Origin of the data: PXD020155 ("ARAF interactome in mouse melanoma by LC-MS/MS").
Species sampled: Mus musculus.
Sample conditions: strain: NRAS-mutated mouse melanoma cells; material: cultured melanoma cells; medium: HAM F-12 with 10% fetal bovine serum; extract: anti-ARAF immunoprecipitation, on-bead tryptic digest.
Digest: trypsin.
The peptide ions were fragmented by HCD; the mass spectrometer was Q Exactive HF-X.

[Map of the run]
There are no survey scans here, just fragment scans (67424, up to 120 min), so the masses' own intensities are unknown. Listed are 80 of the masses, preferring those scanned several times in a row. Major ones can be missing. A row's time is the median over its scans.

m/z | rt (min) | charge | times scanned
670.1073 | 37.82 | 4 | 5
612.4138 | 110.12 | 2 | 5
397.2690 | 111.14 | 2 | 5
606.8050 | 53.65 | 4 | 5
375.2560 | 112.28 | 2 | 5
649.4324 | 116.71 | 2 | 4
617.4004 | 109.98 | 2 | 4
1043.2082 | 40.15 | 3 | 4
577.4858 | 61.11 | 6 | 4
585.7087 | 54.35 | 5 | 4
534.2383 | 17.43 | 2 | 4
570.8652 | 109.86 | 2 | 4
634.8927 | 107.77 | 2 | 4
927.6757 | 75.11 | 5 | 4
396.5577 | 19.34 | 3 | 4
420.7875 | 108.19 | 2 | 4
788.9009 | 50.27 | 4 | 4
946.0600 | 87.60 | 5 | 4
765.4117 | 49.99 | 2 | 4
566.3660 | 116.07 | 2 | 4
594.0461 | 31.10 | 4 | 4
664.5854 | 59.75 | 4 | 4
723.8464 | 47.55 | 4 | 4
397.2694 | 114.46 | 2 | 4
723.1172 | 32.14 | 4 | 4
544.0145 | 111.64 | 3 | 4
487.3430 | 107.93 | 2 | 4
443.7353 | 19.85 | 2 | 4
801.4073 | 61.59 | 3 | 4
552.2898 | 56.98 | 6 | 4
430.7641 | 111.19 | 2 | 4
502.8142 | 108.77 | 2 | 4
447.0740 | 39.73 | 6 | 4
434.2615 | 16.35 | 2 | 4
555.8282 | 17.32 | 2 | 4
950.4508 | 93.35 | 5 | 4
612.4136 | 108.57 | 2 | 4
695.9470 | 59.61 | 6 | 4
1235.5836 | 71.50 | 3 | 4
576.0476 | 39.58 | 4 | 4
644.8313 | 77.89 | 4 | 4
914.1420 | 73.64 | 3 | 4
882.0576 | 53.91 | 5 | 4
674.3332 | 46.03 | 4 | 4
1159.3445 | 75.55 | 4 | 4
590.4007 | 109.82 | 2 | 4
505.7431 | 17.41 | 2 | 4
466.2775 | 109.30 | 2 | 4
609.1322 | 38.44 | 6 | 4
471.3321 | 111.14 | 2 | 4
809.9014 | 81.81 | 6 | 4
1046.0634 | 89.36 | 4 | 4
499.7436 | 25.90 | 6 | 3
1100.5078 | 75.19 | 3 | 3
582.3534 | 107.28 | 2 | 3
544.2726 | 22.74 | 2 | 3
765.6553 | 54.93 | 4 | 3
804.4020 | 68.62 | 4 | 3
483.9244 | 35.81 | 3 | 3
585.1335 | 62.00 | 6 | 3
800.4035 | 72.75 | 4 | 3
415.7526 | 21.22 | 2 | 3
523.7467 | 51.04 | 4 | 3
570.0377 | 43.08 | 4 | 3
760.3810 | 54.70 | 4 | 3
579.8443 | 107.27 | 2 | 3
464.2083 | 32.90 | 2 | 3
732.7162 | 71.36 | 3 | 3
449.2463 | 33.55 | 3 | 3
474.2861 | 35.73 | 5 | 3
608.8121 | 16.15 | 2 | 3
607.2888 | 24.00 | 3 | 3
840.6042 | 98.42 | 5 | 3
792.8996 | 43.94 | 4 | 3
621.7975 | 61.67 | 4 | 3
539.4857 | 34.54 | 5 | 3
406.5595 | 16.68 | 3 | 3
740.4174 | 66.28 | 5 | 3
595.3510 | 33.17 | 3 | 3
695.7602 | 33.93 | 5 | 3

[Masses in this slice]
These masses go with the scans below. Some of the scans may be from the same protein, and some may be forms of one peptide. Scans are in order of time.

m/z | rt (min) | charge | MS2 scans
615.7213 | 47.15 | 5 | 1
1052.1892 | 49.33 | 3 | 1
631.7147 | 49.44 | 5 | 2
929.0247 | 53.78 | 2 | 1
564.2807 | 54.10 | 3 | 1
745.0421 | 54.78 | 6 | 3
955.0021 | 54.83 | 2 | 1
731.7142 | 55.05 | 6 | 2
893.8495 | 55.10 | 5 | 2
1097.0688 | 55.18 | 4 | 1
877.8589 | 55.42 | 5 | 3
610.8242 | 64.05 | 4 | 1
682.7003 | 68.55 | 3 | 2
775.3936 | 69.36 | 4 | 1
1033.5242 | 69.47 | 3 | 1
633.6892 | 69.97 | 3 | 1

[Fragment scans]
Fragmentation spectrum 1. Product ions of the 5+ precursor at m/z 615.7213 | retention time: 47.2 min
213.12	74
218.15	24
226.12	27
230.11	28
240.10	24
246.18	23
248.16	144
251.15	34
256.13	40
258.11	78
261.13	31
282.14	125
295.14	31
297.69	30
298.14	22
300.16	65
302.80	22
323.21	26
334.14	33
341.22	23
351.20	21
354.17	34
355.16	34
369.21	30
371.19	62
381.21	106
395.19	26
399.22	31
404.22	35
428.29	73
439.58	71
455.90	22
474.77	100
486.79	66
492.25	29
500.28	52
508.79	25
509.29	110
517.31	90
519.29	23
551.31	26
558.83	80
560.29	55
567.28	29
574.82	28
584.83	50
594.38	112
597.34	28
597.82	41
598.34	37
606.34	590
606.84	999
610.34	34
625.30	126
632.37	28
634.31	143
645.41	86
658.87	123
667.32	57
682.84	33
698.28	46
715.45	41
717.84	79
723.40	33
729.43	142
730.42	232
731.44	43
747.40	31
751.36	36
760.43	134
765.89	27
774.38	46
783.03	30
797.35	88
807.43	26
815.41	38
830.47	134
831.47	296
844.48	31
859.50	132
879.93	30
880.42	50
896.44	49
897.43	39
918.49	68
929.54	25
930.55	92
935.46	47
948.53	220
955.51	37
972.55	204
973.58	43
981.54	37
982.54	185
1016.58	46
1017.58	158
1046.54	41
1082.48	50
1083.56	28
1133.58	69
Rank 1: HLEELEEKSATPPPAEPASLPQEPPKPR (confidence 90%)
From: a variant or close relative of Ras GTPase-activating protein-binding protein 2 (G3bp2, P97379)
Labelled peaks: 251.15 -> b2, 297.69 -> y5^2, 439.58 -> y12^3, 474.77 -> y8^2, 574.82 -> y10^2, 594.38 -> y5, 610.34 -> y11^2, 625.30 -> b11-18^2, 634.31 -> b11^2, 658.87 -> y12^2, 682.84 -> b12^2, 723.40 -> y13^2, 751.36 -> b6, 807.43 -> y15^2, 815.41 -> b15^2, 879.93 -> b16^2, 880.42 -> b7, 948.53 -> y8, 981.54 -> y19-18^2

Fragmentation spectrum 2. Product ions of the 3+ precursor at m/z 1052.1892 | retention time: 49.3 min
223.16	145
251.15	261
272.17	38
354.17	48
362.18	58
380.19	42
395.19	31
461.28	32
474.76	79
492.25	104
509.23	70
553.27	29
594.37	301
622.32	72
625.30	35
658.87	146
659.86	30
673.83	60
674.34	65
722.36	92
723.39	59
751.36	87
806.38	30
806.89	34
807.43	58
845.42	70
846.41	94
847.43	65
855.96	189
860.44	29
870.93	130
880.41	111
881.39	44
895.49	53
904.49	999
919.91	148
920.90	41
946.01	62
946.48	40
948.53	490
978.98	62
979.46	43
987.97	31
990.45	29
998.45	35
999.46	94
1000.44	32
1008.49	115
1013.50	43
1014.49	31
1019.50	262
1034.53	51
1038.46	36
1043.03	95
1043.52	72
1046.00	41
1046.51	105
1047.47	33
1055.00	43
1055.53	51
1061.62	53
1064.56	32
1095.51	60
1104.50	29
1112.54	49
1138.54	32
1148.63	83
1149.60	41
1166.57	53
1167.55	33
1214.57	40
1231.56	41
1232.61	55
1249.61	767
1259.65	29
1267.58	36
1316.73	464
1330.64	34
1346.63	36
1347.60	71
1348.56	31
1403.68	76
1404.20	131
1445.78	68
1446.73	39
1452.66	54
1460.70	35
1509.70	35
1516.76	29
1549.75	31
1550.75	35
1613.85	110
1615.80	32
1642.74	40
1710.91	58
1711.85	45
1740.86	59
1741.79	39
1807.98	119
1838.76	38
Against scan 1, this peptide measures about 79.98 Da heavier. Recurring here: that scan's b6, b7, y5, y8, y8^2, y12^2, y13^2 and y15^2. Moved by the same mass, divided by the ion's charge: scan 1's b16^2 to 919.91.
Rank 1: HLEELEEKSAT[+79.9663]PPPAEPASLPQEPPKPR (confidence 98%)
From: a variant or close relative of Ras GTPase-activating protein-binding protein 2 (G3bp2, P97379)
Labelled peaks: 223.16 -> a2, 251.15 -> b2, 272.17 -> y2, 362.18 -> b3-18, 380.19 -> b3, 474.76 -> y8^2, 492.25 -> int PPPAE, 509.23 -> b4, 553.27 -> int PAEPAS, 594.37 -> y5, 622.32 -> b5, 625.30 -> b11-98^2, 658.87 -> y12^2, 673.83 -> b12-98^2, 674.34 -> b12-98^2+i, 722.36 -> b13-98^2, 723.39 -> y13^2, 751.36 -> b6, 807.43 -> y15^2, 855.96 -> y16^2, 870.93 -> b16-98^2, 880.41 -> b7, 895.49 -> y17-18^2, 904.49 -> y17^2, 919.91 -> b16^2, 946.01 -> y18-98^2, 948.53 -> y8, 1008.49 -> b8, 1038.46 -> b19-18^2, 1046.51 -> parent-17^3, 1047.47 -> b19^2, 1061.62 -> y9, 1095.51 -> b9, 1148.63 -> y10, 1166.57 -> b10, 1249.61 -> b11-98, 1316.73 -> y12, 1347.60 -> b11, 1445.78 -> y13, 1613.85 -> y15, 1710.91 -> y16, 1740.86 -> b16-98, 1807.98 -> y17

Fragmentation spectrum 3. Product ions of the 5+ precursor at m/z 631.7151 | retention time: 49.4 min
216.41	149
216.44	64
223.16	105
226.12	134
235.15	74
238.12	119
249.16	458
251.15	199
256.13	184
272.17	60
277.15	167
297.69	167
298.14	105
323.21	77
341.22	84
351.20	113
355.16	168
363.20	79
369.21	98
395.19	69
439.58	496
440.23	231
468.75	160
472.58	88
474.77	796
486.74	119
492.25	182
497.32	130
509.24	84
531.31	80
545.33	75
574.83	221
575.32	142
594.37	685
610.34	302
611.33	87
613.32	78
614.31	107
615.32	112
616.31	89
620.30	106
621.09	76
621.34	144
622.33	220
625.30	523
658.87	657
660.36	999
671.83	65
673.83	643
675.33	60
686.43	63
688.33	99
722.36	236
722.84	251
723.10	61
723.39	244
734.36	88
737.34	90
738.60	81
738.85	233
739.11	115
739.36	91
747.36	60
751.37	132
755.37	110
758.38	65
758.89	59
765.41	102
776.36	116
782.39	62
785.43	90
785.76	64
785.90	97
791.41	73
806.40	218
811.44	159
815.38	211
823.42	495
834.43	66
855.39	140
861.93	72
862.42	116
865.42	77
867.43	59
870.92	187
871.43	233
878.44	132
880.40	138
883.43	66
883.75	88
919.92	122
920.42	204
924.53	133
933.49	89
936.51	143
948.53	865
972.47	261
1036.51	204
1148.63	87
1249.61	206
The same neutral mass as scan 2, in a different charge state and at about the same time. A modification may sit on another residue here, which would move the fragments between the two sites. Shared peaks include that scan's b7, b16^2, y2, y5, y8, y8^2, y12^2 and y13^2.
Rank 1: HLEELEEKS[+79.9663]ATPPPAEPASLPQEPPKPR (confidence 50%); else HLEELEEKSAT[+79.9663]PPPAEPASLPQEPPKPR (confidence 45%)
These differ only in where the modification sits.
From: a variant or close relative of Ras GTPase-activating protein-binding protein 2 (G3bp2, P97379)
Labelled peaks under the best match: 223.16 -> a2, 226.12 -> int PQ, 238.12 -> int PAS-18, 249.16 -> y4^2, 251.15 -> b2, 256.13 -> int PAS, 272.17 -> y2, 297.69 -> y5^2, 298.14 -> int PAE, 323.21 -> int PPK, 355.16 -> int PQE, 363.20 -> int PPPA, 369.21 -> int PASL, 395.19 -> int PPAE, 439.58 -> y12^3, 474.77 -> y8^2, 492.25 -> int PPPAE, 497.32 -> y4, 509.24 -> b4, 531.31 -> y9^2, 574.83 -> y10^2, 594.37 -> y5, 610.34 -> y11^2, 622.33 -> b5, 625.30 -> b11-98^2, 658.87 -> y12^2, 673.83 -> b12-98^2, 722.36 -> b13-98^2, 723.39 -> y13^2, 806.40 -> b15-98^2, 855.39 -> b15^2, 870.92 -> b16-98^2, 871.43 -> b16-98^2+i, 880.40 -> b7, 919.92 -> b16^2, 920.42 -> b16^2+i, 948.53 -> y8, 1249.61 -> b11-98

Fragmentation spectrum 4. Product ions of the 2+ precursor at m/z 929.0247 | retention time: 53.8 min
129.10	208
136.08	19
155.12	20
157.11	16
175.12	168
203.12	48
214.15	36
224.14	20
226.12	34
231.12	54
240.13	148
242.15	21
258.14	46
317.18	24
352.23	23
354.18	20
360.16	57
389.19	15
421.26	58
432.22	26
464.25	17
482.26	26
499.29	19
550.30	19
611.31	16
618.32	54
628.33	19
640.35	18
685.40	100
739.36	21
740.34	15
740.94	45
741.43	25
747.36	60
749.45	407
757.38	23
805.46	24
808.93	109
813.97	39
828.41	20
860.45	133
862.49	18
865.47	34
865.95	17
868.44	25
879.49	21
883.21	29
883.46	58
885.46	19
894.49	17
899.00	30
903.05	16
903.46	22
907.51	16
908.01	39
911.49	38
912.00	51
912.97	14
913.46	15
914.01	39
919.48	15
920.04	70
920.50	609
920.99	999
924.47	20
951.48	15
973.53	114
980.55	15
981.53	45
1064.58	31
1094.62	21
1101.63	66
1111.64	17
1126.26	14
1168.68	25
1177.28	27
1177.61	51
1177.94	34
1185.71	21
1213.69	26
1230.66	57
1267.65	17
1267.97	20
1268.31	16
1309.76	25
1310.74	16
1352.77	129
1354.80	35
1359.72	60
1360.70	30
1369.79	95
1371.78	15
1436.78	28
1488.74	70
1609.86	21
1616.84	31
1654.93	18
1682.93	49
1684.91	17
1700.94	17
Rank 1: VMEKPSPLLVGREFVR (confidence 99%)
From: Ras GTPase-activating protein-binding protein 2 (G3bp2, P97379) (or a close relative)
Labelled peaks: 157.11 -> y1-18, 175.12 -> y1, 203.12 -> a2, 231.12 -> b2, 360.16 -> b3, 389.19 -> int MEK, 421.26 -> y3, 550.30 -> y4, 685.40 -> y12^2, 740.94 -> y13-17^2, 749.45 -> y13^2, 805.46 -> y14-17^2, 813.97 -> y14^2, 862.49 -> y7, 879.49 -> y15^2, 920.50 -> parent-17^2, 1094.62 -> b10, 1168.68 -> y10-17, 1185.71 -> y10, 1352.77 -> y12-17, 1369.79 -> y12, 1436.78 -> b13, 1654.93 -> a15, 1682.93 -> b15
Likely co-fragmented peptide: QLKEEEKILESVAEGR [z=2] - 242.15 -> b2, 432.22 -> y4, 499.29 -> b4, 618.32 -> y6, 628.33 -> b5, 747.36 -> y7, 757.38 -> b6, 860.45 -> y8, 973.53 -> y9, 1101.63 -> y10, 1111.64 -> b9, 1488.74 -> y13

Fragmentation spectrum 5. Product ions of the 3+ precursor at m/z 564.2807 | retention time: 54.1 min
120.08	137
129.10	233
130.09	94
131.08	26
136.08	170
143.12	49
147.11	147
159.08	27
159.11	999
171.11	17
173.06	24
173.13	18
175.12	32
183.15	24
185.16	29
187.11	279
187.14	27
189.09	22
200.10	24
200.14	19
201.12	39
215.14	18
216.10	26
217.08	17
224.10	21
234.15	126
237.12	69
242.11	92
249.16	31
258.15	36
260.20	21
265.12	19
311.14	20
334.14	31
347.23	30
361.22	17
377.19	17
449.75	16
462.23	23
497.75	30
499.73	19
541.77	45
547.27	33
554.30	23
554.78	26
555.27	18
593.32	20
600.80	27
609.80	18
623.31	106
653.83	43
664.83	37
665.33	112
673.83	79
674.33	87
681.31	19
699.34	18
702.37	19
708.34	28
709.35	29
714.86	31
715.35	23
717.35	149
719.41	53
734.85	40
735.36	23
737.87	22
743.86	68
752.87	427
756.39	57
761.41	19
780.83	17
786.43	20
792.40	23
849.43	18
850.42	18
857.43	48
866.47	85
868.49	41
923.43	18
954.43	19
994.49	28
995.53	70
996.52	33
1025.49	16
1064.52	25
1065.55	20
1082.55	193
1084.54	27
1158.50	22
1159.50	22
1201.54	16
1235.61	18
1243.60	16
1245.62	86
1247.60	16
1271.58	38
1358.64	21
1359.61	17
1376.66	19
Rank 1: SVASTYSEFSRELSK (confidence 99%)
From: Protein regulator of cytokinesis 1 (Prc1, Q99K43)
Labelled peaks: 120.08 -> imm F, 129.10 -> y1-18, 130.09 -> y1-17, 131.08 -> int AS-28, 136.08 -> imm Y, 143.12 -> int VA-28, 147.11 -> y1, 159.08 -> int AS, 159.11 -> a2, 171.11 -> int VA, 173.13 -> int LS-28, 187.11 -> b2, 189.09 -> int ST, 201.12 -> int LS, 217.08 -> int SE, 234.15 -> y2, 237.12 -> int TY-28, 258.15 -> b3, 265.12 -> int TY, 347.23 -> y3, 541.77 -> y9^2, 623.31 -> y10^2, 664.83 -> y11-18^2, 665.33 -> y11-17^2, 673.83 -> y11^2, 708.34 -> y12-18^2, 717.35 -> y12^2, 719.41 -> y6, 743.86 -> y13-18^2, 752.87 -> y13^2, 866.47 -> y7, 954.43 -> b9-18, 995.53 -> y8, 1082.55 -> y9, 1245.62 -> y10

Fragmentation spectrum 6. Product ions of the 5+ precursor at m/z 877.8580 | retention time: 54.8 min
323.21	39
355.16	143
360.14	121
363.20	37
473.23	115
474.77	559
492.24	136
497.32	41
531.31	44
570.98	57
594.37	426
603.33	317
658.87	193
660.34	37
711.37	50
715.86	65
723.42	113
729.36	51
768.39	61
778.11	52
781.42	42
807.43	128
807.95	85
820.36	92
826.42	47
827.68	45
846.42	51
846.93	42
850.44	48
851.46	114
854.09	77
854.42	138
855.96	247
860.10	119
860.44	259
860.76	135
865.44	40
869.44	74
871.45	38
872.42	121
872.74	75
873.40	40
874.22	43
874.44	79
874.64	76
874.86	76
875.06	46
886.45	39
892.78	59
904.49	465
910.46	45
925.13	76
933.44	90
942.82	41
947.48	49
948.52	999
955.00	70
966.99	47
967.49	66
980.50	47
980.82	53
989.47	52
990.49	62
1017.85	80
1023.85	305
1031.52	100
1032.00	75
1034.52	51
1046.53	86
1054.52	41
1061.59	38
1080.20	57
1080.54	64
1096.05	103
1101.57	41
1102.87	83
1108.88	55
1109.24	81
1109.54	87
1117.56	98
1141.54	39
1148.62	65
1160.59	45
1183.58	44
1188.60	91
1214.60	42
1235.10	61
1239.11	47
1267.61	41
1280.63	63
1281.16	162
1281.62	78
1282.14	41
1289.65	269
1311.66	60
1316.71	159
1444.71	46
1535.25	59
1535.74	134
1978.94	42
Compared with scan 1, this peptide measures about 1310.68 Da heavier. Shared peaks include that scan's y5, y8, y8^2, y12^2 and y15^2. Moved by the same mass, divided by the ion's charge: scan 1's b11^2 to 1289.65 (b22^2 here), b16^2 to 1535.25 (b27^2 here).
Rank 1: TEELKPQVEEKHLEELEEKSATPPPAEPASLPQEPPKPR (confidence 99%)
From: a variant or close relative of Ras GTPase-activating protein-binding protein 2 (G3bp2, P97379)
Labelled peaks: 323.21 -> int PPK, 355.16 -> int PQE, 360.14 -> b3, 363.20 -> int PPPA, 473.23 -> b4, 474.77 -> y8^2, 492.24 -> int PPPAE, 497.32 -> y4, 531.31 -> y9^2, 570.98 -> y16^3, 594.37 -> y5, 603.33 -> y17^3, 658.87 -> y12^2, 711.37 -> int PQVEEK, 715.86 -> b12-18^2, 723.42 -> y6, 781.42 -> b13^2, 807.43 -> y15^2, 826.42 -> b7, 851.46 -> y7, 855.96 -> y16^2, 860.10 -> b22^3, 874.44 -> parent-17^5, 874.64 -> parent-17^5+i, 904.49 -> y17^2, 910.46 -> b15^2, 948.52 -> y8, 955.00 -> y18^2, 966.99 -> b16^2, 967.49 -> b16^2+i, 980.82 -> b26^3, 1023.85 -> b27^3, 1031.52 -> b17^2, 1054.52 -> b9, 1061.59 -> y9, 1096.05 -> b18^2, 1108.88 -> b30^3, 1183.58 -> b10, 1239.11 -> b21^2, 1280.63 -> b22-18^2, 1281.16 -> b22-17^2, 1289.65 -> b22^2, 1311.66 -> b11, 1316.71 -> y12, 1535.25 -> b27^2, 1535.74 -> b27^2+i

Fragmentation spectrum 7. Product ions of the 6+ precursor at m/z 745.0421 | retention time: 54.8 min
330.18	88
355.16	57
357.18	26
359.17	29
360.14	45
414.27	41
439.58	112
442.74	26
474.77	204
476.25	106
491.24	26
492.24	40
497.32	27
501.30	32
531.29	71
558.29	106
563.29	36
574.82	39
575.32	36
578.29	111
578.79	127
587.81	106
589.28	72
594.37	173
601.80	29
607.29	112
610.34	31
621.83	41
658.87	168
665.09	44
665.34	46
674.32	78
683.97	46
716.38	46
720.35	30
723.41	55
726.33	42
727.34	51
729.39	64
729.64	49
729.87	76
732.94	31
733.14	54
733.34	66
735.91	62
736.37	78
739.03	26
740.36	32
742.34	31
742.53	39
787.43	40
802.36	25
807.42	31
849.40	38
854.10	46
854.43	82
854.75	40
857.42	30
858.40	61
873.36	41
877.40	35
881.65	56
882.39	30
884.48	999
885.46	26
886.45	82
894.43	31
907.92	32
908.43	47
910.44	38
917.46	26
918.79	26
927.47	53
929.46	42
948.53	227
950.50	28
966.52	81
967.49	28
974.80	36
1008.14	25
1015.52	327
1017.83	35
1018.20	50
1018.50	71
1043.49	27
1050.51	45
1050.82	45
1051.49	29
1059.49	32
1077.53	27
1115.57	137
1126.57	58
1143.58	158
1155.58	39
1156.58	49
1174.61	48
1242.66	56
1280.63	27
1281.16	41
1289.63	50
Relative to scan 6, this peptide measures about 79.96 Da heavier. The peaks in common include scan 6's b3, y4, y5, y6, y8, y8^2 and y12^2. Shifted by that mass, divided by the ion's charge: that scan's b27^3 to 1050.51.
Rank 1: TEELKPQVEEKHLEELEEKSAT[+79.9663]PPPAEPASLPQEPPKPR (confidence 55%); else TEELKPQVEEKHLEELEEKS[+79.9663]ATPPPAEPASLPQEPPKPR (confidence 25%)
These differ only in where the modification sits.
From: a variant or close relative of Ras GTPase-activating protein-binding protein 2 (G3bp2, P97379), if the peptide is right
Labelled peaks under the best match: 360.14 -> b3, 439.58 -> y12^3, 474.77 -> y8^2, 497.32 -> y4, 574.82 -> y10^2, 594.37 -> y5, 610.34 -> y11^2, 658.87 -> y12^2, 723.41 -> y6, 948.53 -> y8, 1050.51 -> b27^3, 1280.63 -> b22-98^2

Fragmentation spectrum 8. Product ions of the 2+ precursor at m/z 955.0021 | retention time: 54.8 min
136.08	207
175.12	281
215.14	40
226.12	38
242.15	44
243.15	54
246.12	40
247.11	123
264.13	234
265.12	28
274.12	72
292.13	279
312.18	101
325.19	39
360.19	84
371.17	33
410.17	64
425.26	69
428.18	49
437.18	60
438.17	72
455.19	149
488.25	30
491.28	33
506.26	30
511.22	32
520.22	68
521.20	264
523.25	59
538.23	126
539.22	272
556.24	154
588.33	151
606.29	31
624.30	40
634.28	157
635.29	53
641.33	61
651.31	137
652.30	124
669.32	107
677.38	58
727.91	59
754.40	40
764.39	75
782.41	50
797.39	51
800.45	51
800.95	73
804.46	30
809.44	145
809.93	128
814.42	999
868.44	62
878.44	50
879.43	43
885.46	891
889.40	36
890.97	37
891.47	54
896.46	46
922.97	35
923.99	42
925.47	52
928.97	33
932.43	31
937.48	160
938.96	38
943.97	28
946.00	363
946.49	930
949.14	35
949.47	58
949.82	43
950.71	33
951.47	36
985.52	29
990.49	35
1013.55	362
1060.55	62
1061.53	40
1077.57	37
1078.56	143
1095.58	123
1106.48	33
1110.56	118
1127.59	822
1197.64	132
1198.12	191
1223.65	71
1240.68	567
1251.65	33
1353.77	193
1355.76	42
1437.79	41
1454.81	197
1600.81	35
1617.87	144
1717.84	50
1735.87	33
Rank 1: QYYTLLNKAPEYLHR (confidence 99%)
From: Ras GTPase-activating protein-binding protein 2 (G3bp2, P97379)
Labelled peaks: 136.08 -> imm Y, 175.12 -> y1, 215.14 -> int TL, 243.15 -> int NK, 247.11 -> int YT-18, 264.13 -> a2, 265.12 -> int YT, 274.12 -> b2-18, 292.13 -> b2, 312.18 -> y2, 410.17 -> int YYT-18, 425.26 -> y3, 428.18 -> int YYT, 437.18 -> b3-18, 455.19 -> b3, 491.28 -> int YTLL, 538.23 -> b4-18, 539.22 -> b4-17, 556.24 -> b4, 588.33 -> y4, 641.33 -> a5, 651.31 -> b5-18, 652.30 -> b5-17, 669.32 -> b5, 677.38 -> y11^2, 727.91 -> y12^2, 764.39 -> b6-18, 782.41 -> b6, 797.39 -> y6-17, 809.44 -> y13^2, 814.42 -> y6, 868.44 -> y7-17, 878.44 -> b7-18, 879.43 -> b7-17, 885.46 -> y7, 890.97 -> y14^2, 891.47 -> y14^2+i, 946.00 -> parent-18^2, 946.49 -> parent-17^2, 1013.55 -> y8, 1077.57 -> b9-18, 1078.56 -> b9-17, 1095.58 -> b9, 1110.56 -> y9-17, 1127.59 -> y9, 1223.65 -> y10-17, 1240.68 -> y10, 1437.79 -> y12-17, 1454.81 -> y12, 1617.87 -> y13

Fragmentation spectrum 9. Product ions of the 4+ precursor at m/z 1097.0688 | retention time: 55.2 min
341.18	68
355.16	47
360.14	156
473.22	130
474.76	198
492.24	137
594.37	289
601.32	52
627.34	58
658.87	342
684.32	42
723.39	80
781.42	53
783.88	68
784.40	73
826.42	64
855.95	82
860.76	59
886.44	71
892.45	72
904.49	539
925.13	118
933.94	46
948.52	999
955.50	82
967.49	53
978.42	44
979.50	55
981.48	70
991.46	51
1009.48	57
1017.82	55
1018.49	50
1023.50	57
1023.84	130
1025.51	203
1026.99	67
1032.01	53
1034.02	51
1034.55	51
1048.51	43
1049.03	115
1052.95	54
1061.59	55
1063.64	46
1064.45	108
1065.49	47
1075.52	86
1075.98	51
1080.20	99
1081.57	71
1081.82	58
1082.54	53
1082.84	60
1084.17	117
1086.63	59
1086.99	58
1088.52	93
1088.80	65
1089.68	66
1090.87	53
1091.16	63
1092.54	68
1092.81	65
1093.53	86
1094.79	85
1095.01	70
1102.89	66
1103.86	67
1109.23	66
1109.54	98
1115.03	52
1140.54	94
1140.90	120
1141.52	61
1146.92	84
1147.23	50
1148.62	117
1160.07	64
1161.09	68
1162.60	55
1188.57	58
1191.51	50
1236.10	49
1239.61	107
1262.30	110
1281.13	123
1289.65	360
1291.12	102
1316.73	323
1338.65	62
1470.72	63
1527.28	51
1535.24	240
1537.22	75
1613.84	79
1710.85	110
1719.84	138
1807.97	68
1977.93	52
The same neutral mass as scan 6, in a different charge state and at about the same time. The peaks in common include scan 6's y5, y8, y8^2, y9, y12, y12^2, y16^2 and y17^2.
Rank 1: TEELKPQVEEKHLEELEEKSATPPPAEPASLPQEPPKPR (confidence 90%)
From: a variant or close relative of Ras GTPase-activating protein-binding protein 2 (G3bp2, P97379)
Labelled peaks: 341.18 -> b6-17^2, 360.14 -> b3, 473.22 -> b4, 474.76 -> y8^2, 492.24 -> int PPPAE, 594.37 -> y5, 601.32 -> b5, 658.87 -> y12^2, 723.39 -> y13^2, 781.42 -> b13^2, 826.42 -> b7, 855.95 -> y16^2, 892.45 -> b23^3, 904.49 -> y17^2, 948.52 -> y8, 1023.84 -> b27^3, 1061.59 -> y9, 1092.81 -> parent-17^4, 1160.07 -> b19^2, 1162.60 -> y22^2, 1262.30 -> y34^3, 1281.13 -> b22-17^2, 1289.65 -> b22^2, 1316.73 -> y12, 1470.72 -> b26^2, 1535.24 -> b27^2, 1613.84 -> y15, 1710.85 -> b31-17^2, 1807.97 -> y17

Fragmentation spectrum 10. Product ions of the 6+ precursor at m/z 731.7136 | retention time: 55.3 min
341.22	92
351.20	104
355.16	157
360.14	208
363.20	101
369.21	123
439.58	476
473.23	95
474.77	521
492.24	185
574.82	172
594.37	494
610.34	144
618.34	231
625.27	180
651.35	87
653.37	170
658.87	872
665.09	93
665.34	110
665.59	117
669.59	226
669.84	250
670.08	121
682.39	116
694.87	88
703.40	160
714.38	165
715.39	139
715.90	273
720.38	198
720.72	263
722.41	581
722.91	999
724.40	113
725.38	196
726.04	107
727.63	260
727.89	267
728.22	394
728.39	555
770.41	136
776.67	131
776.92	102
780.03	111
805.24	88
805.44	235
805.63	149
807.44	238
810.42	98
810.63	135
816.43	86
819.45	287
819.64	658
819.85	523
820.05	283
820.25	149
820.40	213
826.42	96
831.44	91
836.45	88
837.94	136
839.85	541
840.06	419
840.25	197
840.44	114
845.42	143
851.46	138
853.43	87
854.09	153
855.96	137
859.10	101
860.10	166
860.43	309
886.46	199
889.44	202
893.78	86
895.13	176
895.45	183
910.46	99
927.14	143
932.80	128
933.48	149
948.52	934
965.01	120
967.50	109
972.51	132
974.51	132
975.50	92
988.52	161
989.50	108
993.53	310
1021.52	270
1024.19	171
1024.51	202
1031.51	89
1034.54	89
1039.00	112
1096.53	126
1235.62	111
Same neutral mass as scan 9, at another charge and at about the same time. Recurring here: scan 9's b3, b4, b7, y5, y8, y8^2, y12^2 and y16^2.
Rank 1: TEELKPQVEEKHLEELEEKSATPPPAEPASLPQEPPKPR (confidence 90%)
From: a variant or close relative of Ras GTPase-activating protein-binding protein 2 (G3bp2, P97379)
Labelled peaks: 355.16 -> int PQE, 360.14 -> b3, 363.20 -> int PPPA, 369.21 -> int PASL, 439.58 -> y12^3, 473.23 -> b4, 474.77 -> y8^2, 492.24 -> int PPPAE, 574.82 -> y10^2, 594.37 -> y5, 610.34 -> y11^2, 658.87 -> y12^2, 714.38 -> y13-18^2, 807.44 -> y15^2, 826.42 -> b7, 851.46 -> y7, 855.96 -> y16^2, 860.10 -> b22^3, 860.43 -> b22^3+i, 910.46 -> b15^2, 948.52 -> y8, 1031.51 -> b17^2

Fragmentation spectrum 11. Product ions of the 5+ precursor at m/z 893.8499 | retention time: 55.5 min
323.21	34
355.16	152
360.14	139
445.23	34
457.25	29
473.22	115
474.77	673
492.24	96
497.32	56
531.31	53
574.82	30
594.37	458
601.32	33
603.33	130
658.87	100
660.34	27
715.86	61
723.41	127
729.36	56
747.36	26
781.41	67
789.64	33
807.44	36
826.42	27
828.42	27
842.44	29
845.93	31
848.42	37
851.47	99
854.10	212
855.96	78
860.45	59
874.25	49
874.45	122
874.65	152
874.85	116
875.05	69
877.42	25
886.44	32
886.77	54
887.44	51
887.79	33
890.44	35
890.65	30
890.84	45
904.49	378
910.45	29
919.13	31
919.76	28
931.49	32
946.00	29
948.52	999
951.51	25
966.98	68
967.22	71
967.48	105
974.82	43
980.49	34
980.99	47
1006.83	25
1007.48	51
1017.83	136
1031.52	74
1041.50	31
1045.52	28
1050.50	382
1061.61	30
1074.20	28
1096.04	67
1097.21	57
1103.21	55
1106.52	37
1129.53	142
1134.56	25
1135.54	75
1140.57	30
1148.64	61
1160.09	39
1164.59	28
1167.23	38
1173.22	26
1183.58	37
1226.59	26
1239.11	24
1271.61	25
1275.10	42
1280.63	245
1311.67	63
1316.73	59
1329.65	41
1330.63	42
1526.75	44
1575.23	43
Relative to scan 6, the neutral mass is about 79.96 Da heavier. The peaks in common include that scan's y9, y9^2, y12, y12^2, y15^2, y16^2, y17^2 and y17^3. Moved by the same mass, divided by the ion's charge: that scan's b22^2 to 1329.65, b22^3 to 886.77, b26^3 to 1007.48, b27^2 to 1575.23, b27^3 to 1050.50.
Rank 1: TEELKPQVEEKHLEELEEKSAT[+79.9663]PPPAEPASLPQEPPKPR (confidence 70%); else TEELKPQVEEKHLEELEEKS[+79.9663]ATPPPAEPASLPQEPPKPR (confidence 25%)
These differ only in where the modification sits.
From: a variant or close relative of Ras GTPase-activating protein-binding protein 2 (G3bp2, P97379)
Labelled peaks under the best match: 323.21 -> int PPK, 355.16 -> int PQE, 360.14 -> b3, 445.23 -> a4, 473.22 -> b4, 474.77 -> y8^2, 492.24 -> int PPPAE, 497.32 -> y4, 531.31 -> y9^2, 574.82 -> y10^2, 594.37 -> y5, 601.32 -> b5, 603.33 -> y17^3, 658.87 -> y12^2, 715.86 -> b12-18^2, 723.41 -> y6, 781.41 -> b13^2, 807.44 -> y15^2, 826.42 -> b7, 845.93 -> b14^2, 851.47 -> y7, 855.96 -> y16^2, 874.25 -> parent-98^5, 874.45 -> parent-98^5+i, 874.65 -> parent-98^5+2i, 874.85 -> parent-98^5+3i, 886.77 -> b22^3, 890.44 -> parent-17^5, 890.65 -> parent-17^5+i, 890.84 -> parent-17^5+2i, 904.49 -> y17^2, 910.45 -> b15^2, 931.49 -> y8-17, 946.00 -> y18-98^2, 948.52 -> y8, 966.98 -> b16^2, 967.48 -> b16^2+i, 1007.48 -> b26^3, 1031.52 -> b17^2, 1050.50 -> b27^3, 1061.61 -> y9, 1096.04 -> b18^2, 1106.52 -> b29^3, 1135.54 -> b30^3, 1148.64 -> y10, 1160.09 -> b19^2, 1173.22 -> b31^3, 1183.58 -> b10, 1239.11 -> b21^2, 1280.63 -> b22-98^2, 1311.67 -> b11, 1316.73 -> y12, 1329.65 -> b22^2, 1575.23 -> b27^2

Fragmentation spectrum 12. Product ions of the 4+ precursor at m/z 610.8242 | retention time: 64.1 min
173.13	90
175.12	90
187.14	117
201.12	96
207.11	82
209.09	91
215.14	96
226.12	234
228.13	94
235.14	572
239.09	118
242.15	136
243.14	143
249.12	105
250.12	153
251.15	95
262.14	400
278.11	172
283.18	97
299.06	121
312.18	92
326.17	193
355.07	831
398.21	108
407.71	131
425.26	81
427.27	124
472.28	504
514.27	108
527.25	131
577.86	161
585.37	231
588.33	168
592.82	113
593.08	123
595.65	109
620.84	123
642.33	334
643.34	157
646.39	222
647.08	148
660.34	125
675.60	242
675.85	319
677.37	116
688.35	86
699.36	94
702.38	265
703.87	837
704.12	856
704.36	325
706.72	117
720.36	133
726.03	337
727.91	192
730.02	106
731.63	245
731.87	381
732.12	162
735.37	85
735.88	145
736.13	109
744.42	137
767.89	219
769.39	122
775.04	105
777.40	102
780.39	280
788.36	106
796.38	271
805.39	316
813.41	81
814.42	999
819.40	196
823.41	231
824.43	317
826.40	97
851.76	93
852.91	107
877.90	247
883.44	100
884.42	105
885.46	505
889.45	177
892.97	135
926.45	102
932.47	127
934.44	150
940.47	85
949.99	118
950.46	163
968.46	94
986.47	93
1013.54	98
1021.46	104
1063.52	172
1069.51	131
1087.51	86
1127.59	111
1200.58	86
Against scan 8, this peptide measures about 531.28 Da heavier. The peaks in common include scan 8's y2, y3, y4, y6, y7, y8, y9 and y12^2. Moved by the same mass: scan 8's b2 to 823.41 (b6 here), b3 to 986.47 (b7 here), b4 to 1087.51 (b8 here), b5 to 1200.58 (b9 here).
Rank 1: EFVRQYYTLLNKAPEYLHR (confidence 99%)
From: Ras GTPase-activating protein-binding protein 2 (G3bp2, P97379)
Labelled peaks: 175.12 -> y1, 249.12 -> a2, 312.18 -> y2, 407.71 -> y6^2, 425.26 -> y3, 427.27 -> int LNKA, 514.27 -> b4-18, 588.33 -> y4, 620.84 -> y10^2, 642.33 -> b5-18, 660.34 -> b5, 699.36 -> y5-18, 727.91 -> y12^2, 805.39 -> b6-18, 814.42 -> y6, 823.41 -> b6, 885.46 -> y7, 968.46 -> b7-18, 986.47 -> b7, 1013.54 -> y8, 1069.51 -> b8-18, 1087.51 -> b8, 1127.59 -> y9, 1200.58 -> b9

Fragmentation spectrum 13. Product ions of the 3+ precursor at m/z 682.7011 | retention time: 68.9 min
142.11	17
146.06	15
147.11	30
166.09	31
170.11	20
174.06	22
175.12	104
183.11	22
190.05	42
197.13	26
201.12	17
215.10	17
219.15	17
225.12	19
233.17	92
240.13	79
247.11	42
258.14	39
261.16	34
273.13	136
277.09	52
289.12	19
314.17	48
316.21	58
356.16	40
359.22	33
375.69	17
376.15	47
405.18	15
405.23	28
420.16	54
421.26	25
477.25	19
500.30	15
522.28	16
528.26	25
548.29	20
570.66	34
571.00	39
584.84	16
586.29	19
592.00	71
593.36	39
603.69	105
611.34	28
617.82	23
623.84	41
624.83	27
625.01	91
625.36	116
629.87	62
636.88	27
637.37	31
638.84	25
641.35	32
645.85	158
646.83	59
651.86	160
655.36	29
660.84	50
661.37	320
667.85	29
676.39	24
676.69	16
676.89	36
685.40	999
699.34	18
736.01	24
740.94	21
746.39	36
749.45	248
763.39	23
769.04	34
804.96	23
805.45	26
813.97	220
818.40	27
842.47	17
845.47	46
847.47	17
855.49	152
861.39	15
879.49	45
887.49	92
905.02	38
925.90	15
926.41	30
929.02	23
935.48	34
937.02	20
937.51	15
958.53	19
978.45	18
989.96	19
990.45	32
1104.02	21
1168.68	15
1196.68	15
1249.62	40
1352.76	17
Compared with scan 4, the neutral mass is about 189.05 Da heavier. Recurring here: scan 4's y1, y3, y12^2, y13^2 and y14^2. Shifted by that mass: that scan's b2 to 420.16 (b3 here).
Rank 1: [+42.0106]-MVM[+15.9949]EKPSPLLVGREFVR (confidence 75%); else [+42.0106]-M[+15.9949]VMEKPSPLLVGREFVR (confidence 20%)
These differ only in where the modification sits.
From: Ras GTPase-activating protein-binding protein 2 (G3bp2, P97379) (or a close relative)
Labelled peaks under the best match: 146.06 -> a1, 174.06 -> b1, 175.12 -> y1, 240.13 -> int EK-18, 247.11 -> int VM[+15.9949], 258.14 -> int EK, 273.13 -> b2, 277.09 -> int M[+15.9949]E, 356.16 -> b3-64, 376.15 -> int VM[+15.9949]E, 420.16 -> b3, 421.26 -> y3, 584.84 -> y10-17^2, 592.00 -> y15^3, 593.36 -> y10^2, 625.01 -> y16^3, 636.88 -> y11^2, 637.37 -> y11^2+i, 661.37 -> parent-64^3, 676.69 -> parent-18^3, 676.89 -> y12-17^2, 685.40 -> y12^2, 740.94 -> y13-17^2, 746.39 -> y6-17, 749.45 -> y13^2, 804.96 -> y14-18^2, 805.45 -> y14-17^2, 813.97 -> y14^2, 845.47 -> y7-17, 855.49 -> y15-64^2, 861.39 -> b7, 887.49 -> y15^2, 905.02 -> y16-64^2, 937.02 -> y16^2, 1168.68 -> y10-17, 1352.76 -> y12-17

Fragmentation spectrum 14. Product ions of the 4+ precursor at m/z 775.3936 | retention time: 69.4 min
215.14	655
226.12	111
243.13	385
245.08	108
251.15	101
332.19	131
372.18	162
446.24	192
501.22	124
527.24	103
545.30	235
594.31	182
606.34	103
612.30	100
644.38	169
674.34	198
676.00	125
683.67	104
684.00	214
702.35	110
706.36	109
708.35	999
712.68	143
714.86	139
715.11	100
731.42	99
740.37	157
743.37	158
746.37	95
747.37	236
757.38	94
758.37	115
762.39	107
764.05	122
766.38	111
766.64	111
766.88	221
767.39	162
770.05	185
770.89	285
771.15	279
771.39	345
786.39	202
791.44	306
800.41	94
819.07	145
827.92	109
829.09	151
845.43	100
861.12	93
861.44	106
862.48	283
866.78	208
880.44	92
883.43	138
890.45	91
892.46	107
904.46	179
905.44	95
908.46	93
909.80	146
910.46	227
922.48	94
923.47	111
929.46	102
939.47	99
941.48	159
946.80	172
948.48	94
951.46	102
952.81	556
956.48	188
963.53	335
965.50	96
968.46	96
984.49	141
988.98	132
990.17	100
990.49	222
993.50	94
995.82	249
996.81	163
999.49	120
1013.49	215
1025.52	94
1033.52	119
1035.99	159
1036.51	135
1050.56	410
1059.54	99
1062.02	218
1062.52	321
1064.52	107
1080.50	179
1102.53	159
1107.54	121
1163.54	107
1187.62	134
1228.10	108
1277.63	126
Rank 1: LEEELKARIEQWEQEHSTAFVVNGQK (confidence 99%)
From: Protein regulator of cytokinesis 1 (Prc1, Q99K43)
Labelled peaks: 215.14 -> a2, 243.13 -> b2, 332.19 -> y3, 372.18 -> b3, 446.24 -> y4, 501.22 -> b4, 545.30 -> y5, 594.31 -> y11^2, 606.34 -> b10^2, 644.38 -> y6, 683.67 -> b16^3, 684.00 -> b16^3+i, 712.68 -> b17^3, 714.86 -> y24^4, 715.11 -> y24^4+i, 746.37 -> b18^3, 770.05 -> b19^3, 770.89 -> parent-18^4, 786.39 -> y20^3, 791.44 -> y7, 819.07 -> b20^3, 827.92 -> b13^2, 829.09 -> y21^3, 862.48 -> y8, 866.78 -> y22^3, 883.43 -> b14-17^2, 909.80 -> y23^3, 952.81 -> y24^3, 956.48 -> b15^2, 963.53 -> y9, 995.82 -> y25^3, 1033.52 -> y10-17, 1050.56 -> y10, 1187.62 -> y11, 1228.10 -> b20^2, 1277.63 -> b21^2

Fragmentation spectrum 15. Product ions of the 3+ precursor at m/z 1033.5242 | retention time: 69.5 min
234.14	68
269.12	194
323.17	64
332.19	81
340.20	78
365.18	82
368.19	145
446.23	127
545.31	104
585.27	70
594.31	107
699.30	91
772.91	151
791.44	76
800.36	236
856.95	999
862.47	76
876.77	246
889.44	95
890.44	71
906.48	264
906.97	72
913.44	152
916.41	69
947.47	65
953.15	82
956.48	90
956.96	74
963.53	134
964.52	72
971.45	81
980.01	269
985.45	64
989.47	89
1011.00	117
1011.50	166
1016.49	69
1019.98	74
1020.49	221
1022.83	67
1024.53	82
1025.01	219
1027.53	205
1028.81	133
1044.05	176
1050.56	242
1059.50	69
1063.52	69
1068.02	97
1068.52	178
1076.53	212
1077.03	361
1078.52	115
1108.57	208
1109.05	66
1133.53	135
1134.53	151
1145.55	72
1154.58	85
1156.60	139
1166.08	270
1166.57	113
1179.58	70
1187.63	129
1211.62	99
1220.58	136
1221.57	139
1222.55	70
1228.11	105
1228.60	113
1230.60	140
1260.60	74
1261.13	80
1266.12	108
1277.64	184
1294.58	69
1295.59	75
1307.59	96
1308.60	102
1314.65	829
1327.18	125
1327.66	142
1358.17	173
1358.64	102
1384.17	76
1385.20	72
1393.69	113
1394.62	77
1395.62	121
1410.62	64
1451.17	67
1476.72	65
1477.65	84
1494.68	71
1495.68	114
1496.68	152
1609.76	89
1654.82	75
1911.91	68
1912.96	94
Same neutral mass as scan 14, at another charge and at about the same time. The peaks in common include scan 14's y4, y5, y7, y8, y9, y10, y11 and y11^2.
Rank 1: LEEELKARIEQWEQEHSTAFVVNGQK (confidence 90%)
From: Protein regulator of cytokinesis 1 (Prc1, Q99K43)
Labelled peaks: 332.19 -> y3, 446.23 -> y4, 545.31 -> y5, 594.31 -> y11^2, 791.44 -> y7, 862.47 -> y8, 947.47 -> b15-18^2, 956.48 -> b15^2, 963.53 -> y9, 1016.49 -> b16-17^2, 1025.01 -> b16^2, 1027.53 -> parent-18^3, 1050.56 -> y10, 1059.50 -> b17-18^2, 1068.52 -> b17^2, 1145.55 -> b19-18^2, 1154.58 -> b19^2, 1187.63 -> y11, 1228.11 -> b20^2, 1277.64 -> b21^2, 1327.18 -> b22^2, 1384.17 -> b23^2, 1476.72 -> b25^2, 1654.82 -> b13

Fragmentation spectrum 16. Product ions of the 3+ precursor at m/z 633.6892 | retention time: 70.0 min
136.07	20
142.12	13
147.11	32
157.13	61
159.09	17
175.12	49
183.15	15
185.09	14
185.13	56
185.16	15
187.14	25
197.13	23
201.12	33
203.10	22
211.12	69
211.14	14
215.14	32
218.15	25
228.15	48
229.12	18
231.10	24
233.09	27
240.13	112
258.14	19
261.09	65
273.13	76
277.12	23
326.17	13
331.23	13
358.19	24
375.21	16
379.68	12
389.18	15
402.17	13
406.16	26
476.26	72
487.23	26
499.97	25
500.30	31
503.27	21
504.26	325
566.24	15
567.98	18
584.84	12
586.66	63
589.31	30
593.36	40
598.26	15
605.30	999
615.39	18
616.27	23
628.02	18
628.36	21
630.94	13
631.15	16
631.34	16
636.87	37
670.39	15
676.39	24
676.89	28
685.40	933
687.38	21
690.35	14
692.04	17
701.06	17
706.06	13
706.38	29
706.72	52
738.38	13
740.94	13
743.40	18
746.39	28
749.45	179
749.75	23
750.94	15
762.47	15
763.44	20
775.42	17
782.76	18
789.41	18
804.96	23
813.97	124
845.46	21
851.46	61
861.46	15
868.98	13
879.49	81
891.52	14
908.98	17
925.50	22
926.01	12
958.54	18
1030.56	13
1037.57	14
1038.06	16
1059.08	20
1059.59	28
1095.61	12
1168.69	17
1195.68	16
Compared with scan 4, the neutral mass is about 42.01 Da heavier. Recurring here: that scan's y1, y12^2, y13^2, y14^2 and y15^2. Moved by the same mass: scan 4's b2 to 273.13, b3 to 402.17.
Rank 1: [+42.0106]-VMEKPSPLLVGREFVR (confidence 99%)
From: Ras GTPase-activating protein-binding protein 2 (G3bp2, P97379) (or a close relative)
Labelled peaks: 175.12 -> y1, 273.13 -> b2, 389.18 -> int MEK, 402.17 -> b3, 499.97 -> y13^3, 500.30 -> y13^3+i, 584.84 -> y10-17^2, 586.66 -> y15^3, 593.36 -> y10^2, 628.02 -> parent-17^3, 628.36 -> y11-17^2, 636.87 -> y11^2, 676.39 -> y12-18^2, 676.89 -> y12-17^2, 685.40 -> y12^2, 740.94 -> y13-17^2, 746.39 -> y6-17, 749.45 -> y13^2, 804.96 -> y14-18^2, 813.97 -> y14^2, 845.46 -> y7-17, 879.49 -> y15^2, 958.54 -> y8-17, 1037.57 -> b9, 1168.69 -> y10-17

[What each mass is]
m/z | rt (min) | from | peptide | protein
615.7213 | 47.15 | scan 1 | HLEELEEKSATPPPAEPASLPQEPPKPR | a variant or close relative of G3bp2
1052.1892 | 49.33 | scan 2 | HLEELEEKSAT[+79.9663]PPPAEPASLPQEPPKPR | a variant or close relative of G3bp2
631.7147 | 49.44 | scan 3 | HLEELEEKS[+79.9663]ATPPPAEPASLPQEPPKPR (site uncertain) | a variant or close relative of G3bp2
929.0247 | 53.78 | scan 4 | VMEKPSPLLVGREFVR | G3bp2 (or a close relative)
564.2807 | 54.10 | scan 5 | SVASTYSEFSRELSK | Prc1
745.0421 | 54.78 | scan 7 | TEELKPQVEEKHLEELEEKSAT[+79.9663]PPPAEPASLPQEPPKPR (uncertain) | a variant or close relative of G3bp2, if the peptide is right
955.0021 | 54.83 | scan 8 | QYYTLLNKAPEYLHR | G3bp2
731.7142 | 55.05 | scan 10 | TEELKPQVEEKHLEELEEKSATPPPAEPASLPQEPPKPR | a variant or close relative of G3bp2
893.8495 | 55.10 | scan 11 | TEELKPQVEEKHLEELEEKSAT[+79.9663]PPPAEPASLPQEPPKPR (site uncertain) | a variant or close relative of G3bp2
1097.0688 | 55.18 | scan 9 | TEELKPQVEEKHLEELEEKSATPPPAEPASLPQEPPKPR | a variant or close relative of G3bp2
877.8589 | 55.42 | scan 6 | TEELKPQVEEKHLEELEEKSATPPPAEPASLPQEPPKPR | a variant or close relative of G3bp2
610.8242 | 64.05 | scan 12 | EFVRQYYTLLNKAPEYLHR | G3bp2
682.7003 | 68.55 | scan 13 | [+42.0106]-MVM[+15.9949]EKPSPLLVGREFVR (site uncertain) | G3bp2 (or a close relative)
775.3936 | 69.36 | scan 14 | LEEELKARIEQWEQEHSTAFVVNGQK | Prc1
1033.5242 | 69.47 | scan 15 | LEEELKARIEQWEQEHSTAFVVNGQK | Prc1
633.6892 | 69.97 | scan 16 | [+42.0106]-VMEKPSPLLVGREFVR | G3bp2 (or a close relative)

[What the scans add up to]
- Scans 1, 2, 3, 4, 6, 8, 9, 10, 11, 12, 13 and 16: 6 peptides of Ras GTPase-activating protein-binding protein 2 (G3bp2, P97379) or of its close relatives. Scan 7 may belong here too.
- Scans 5, 14 and 15: 2 peptides of Protein regulator of cytokinesis 1 (Prc1, Q99K43). These scans cover residues 402-427 and 571-585 of its 603 residues.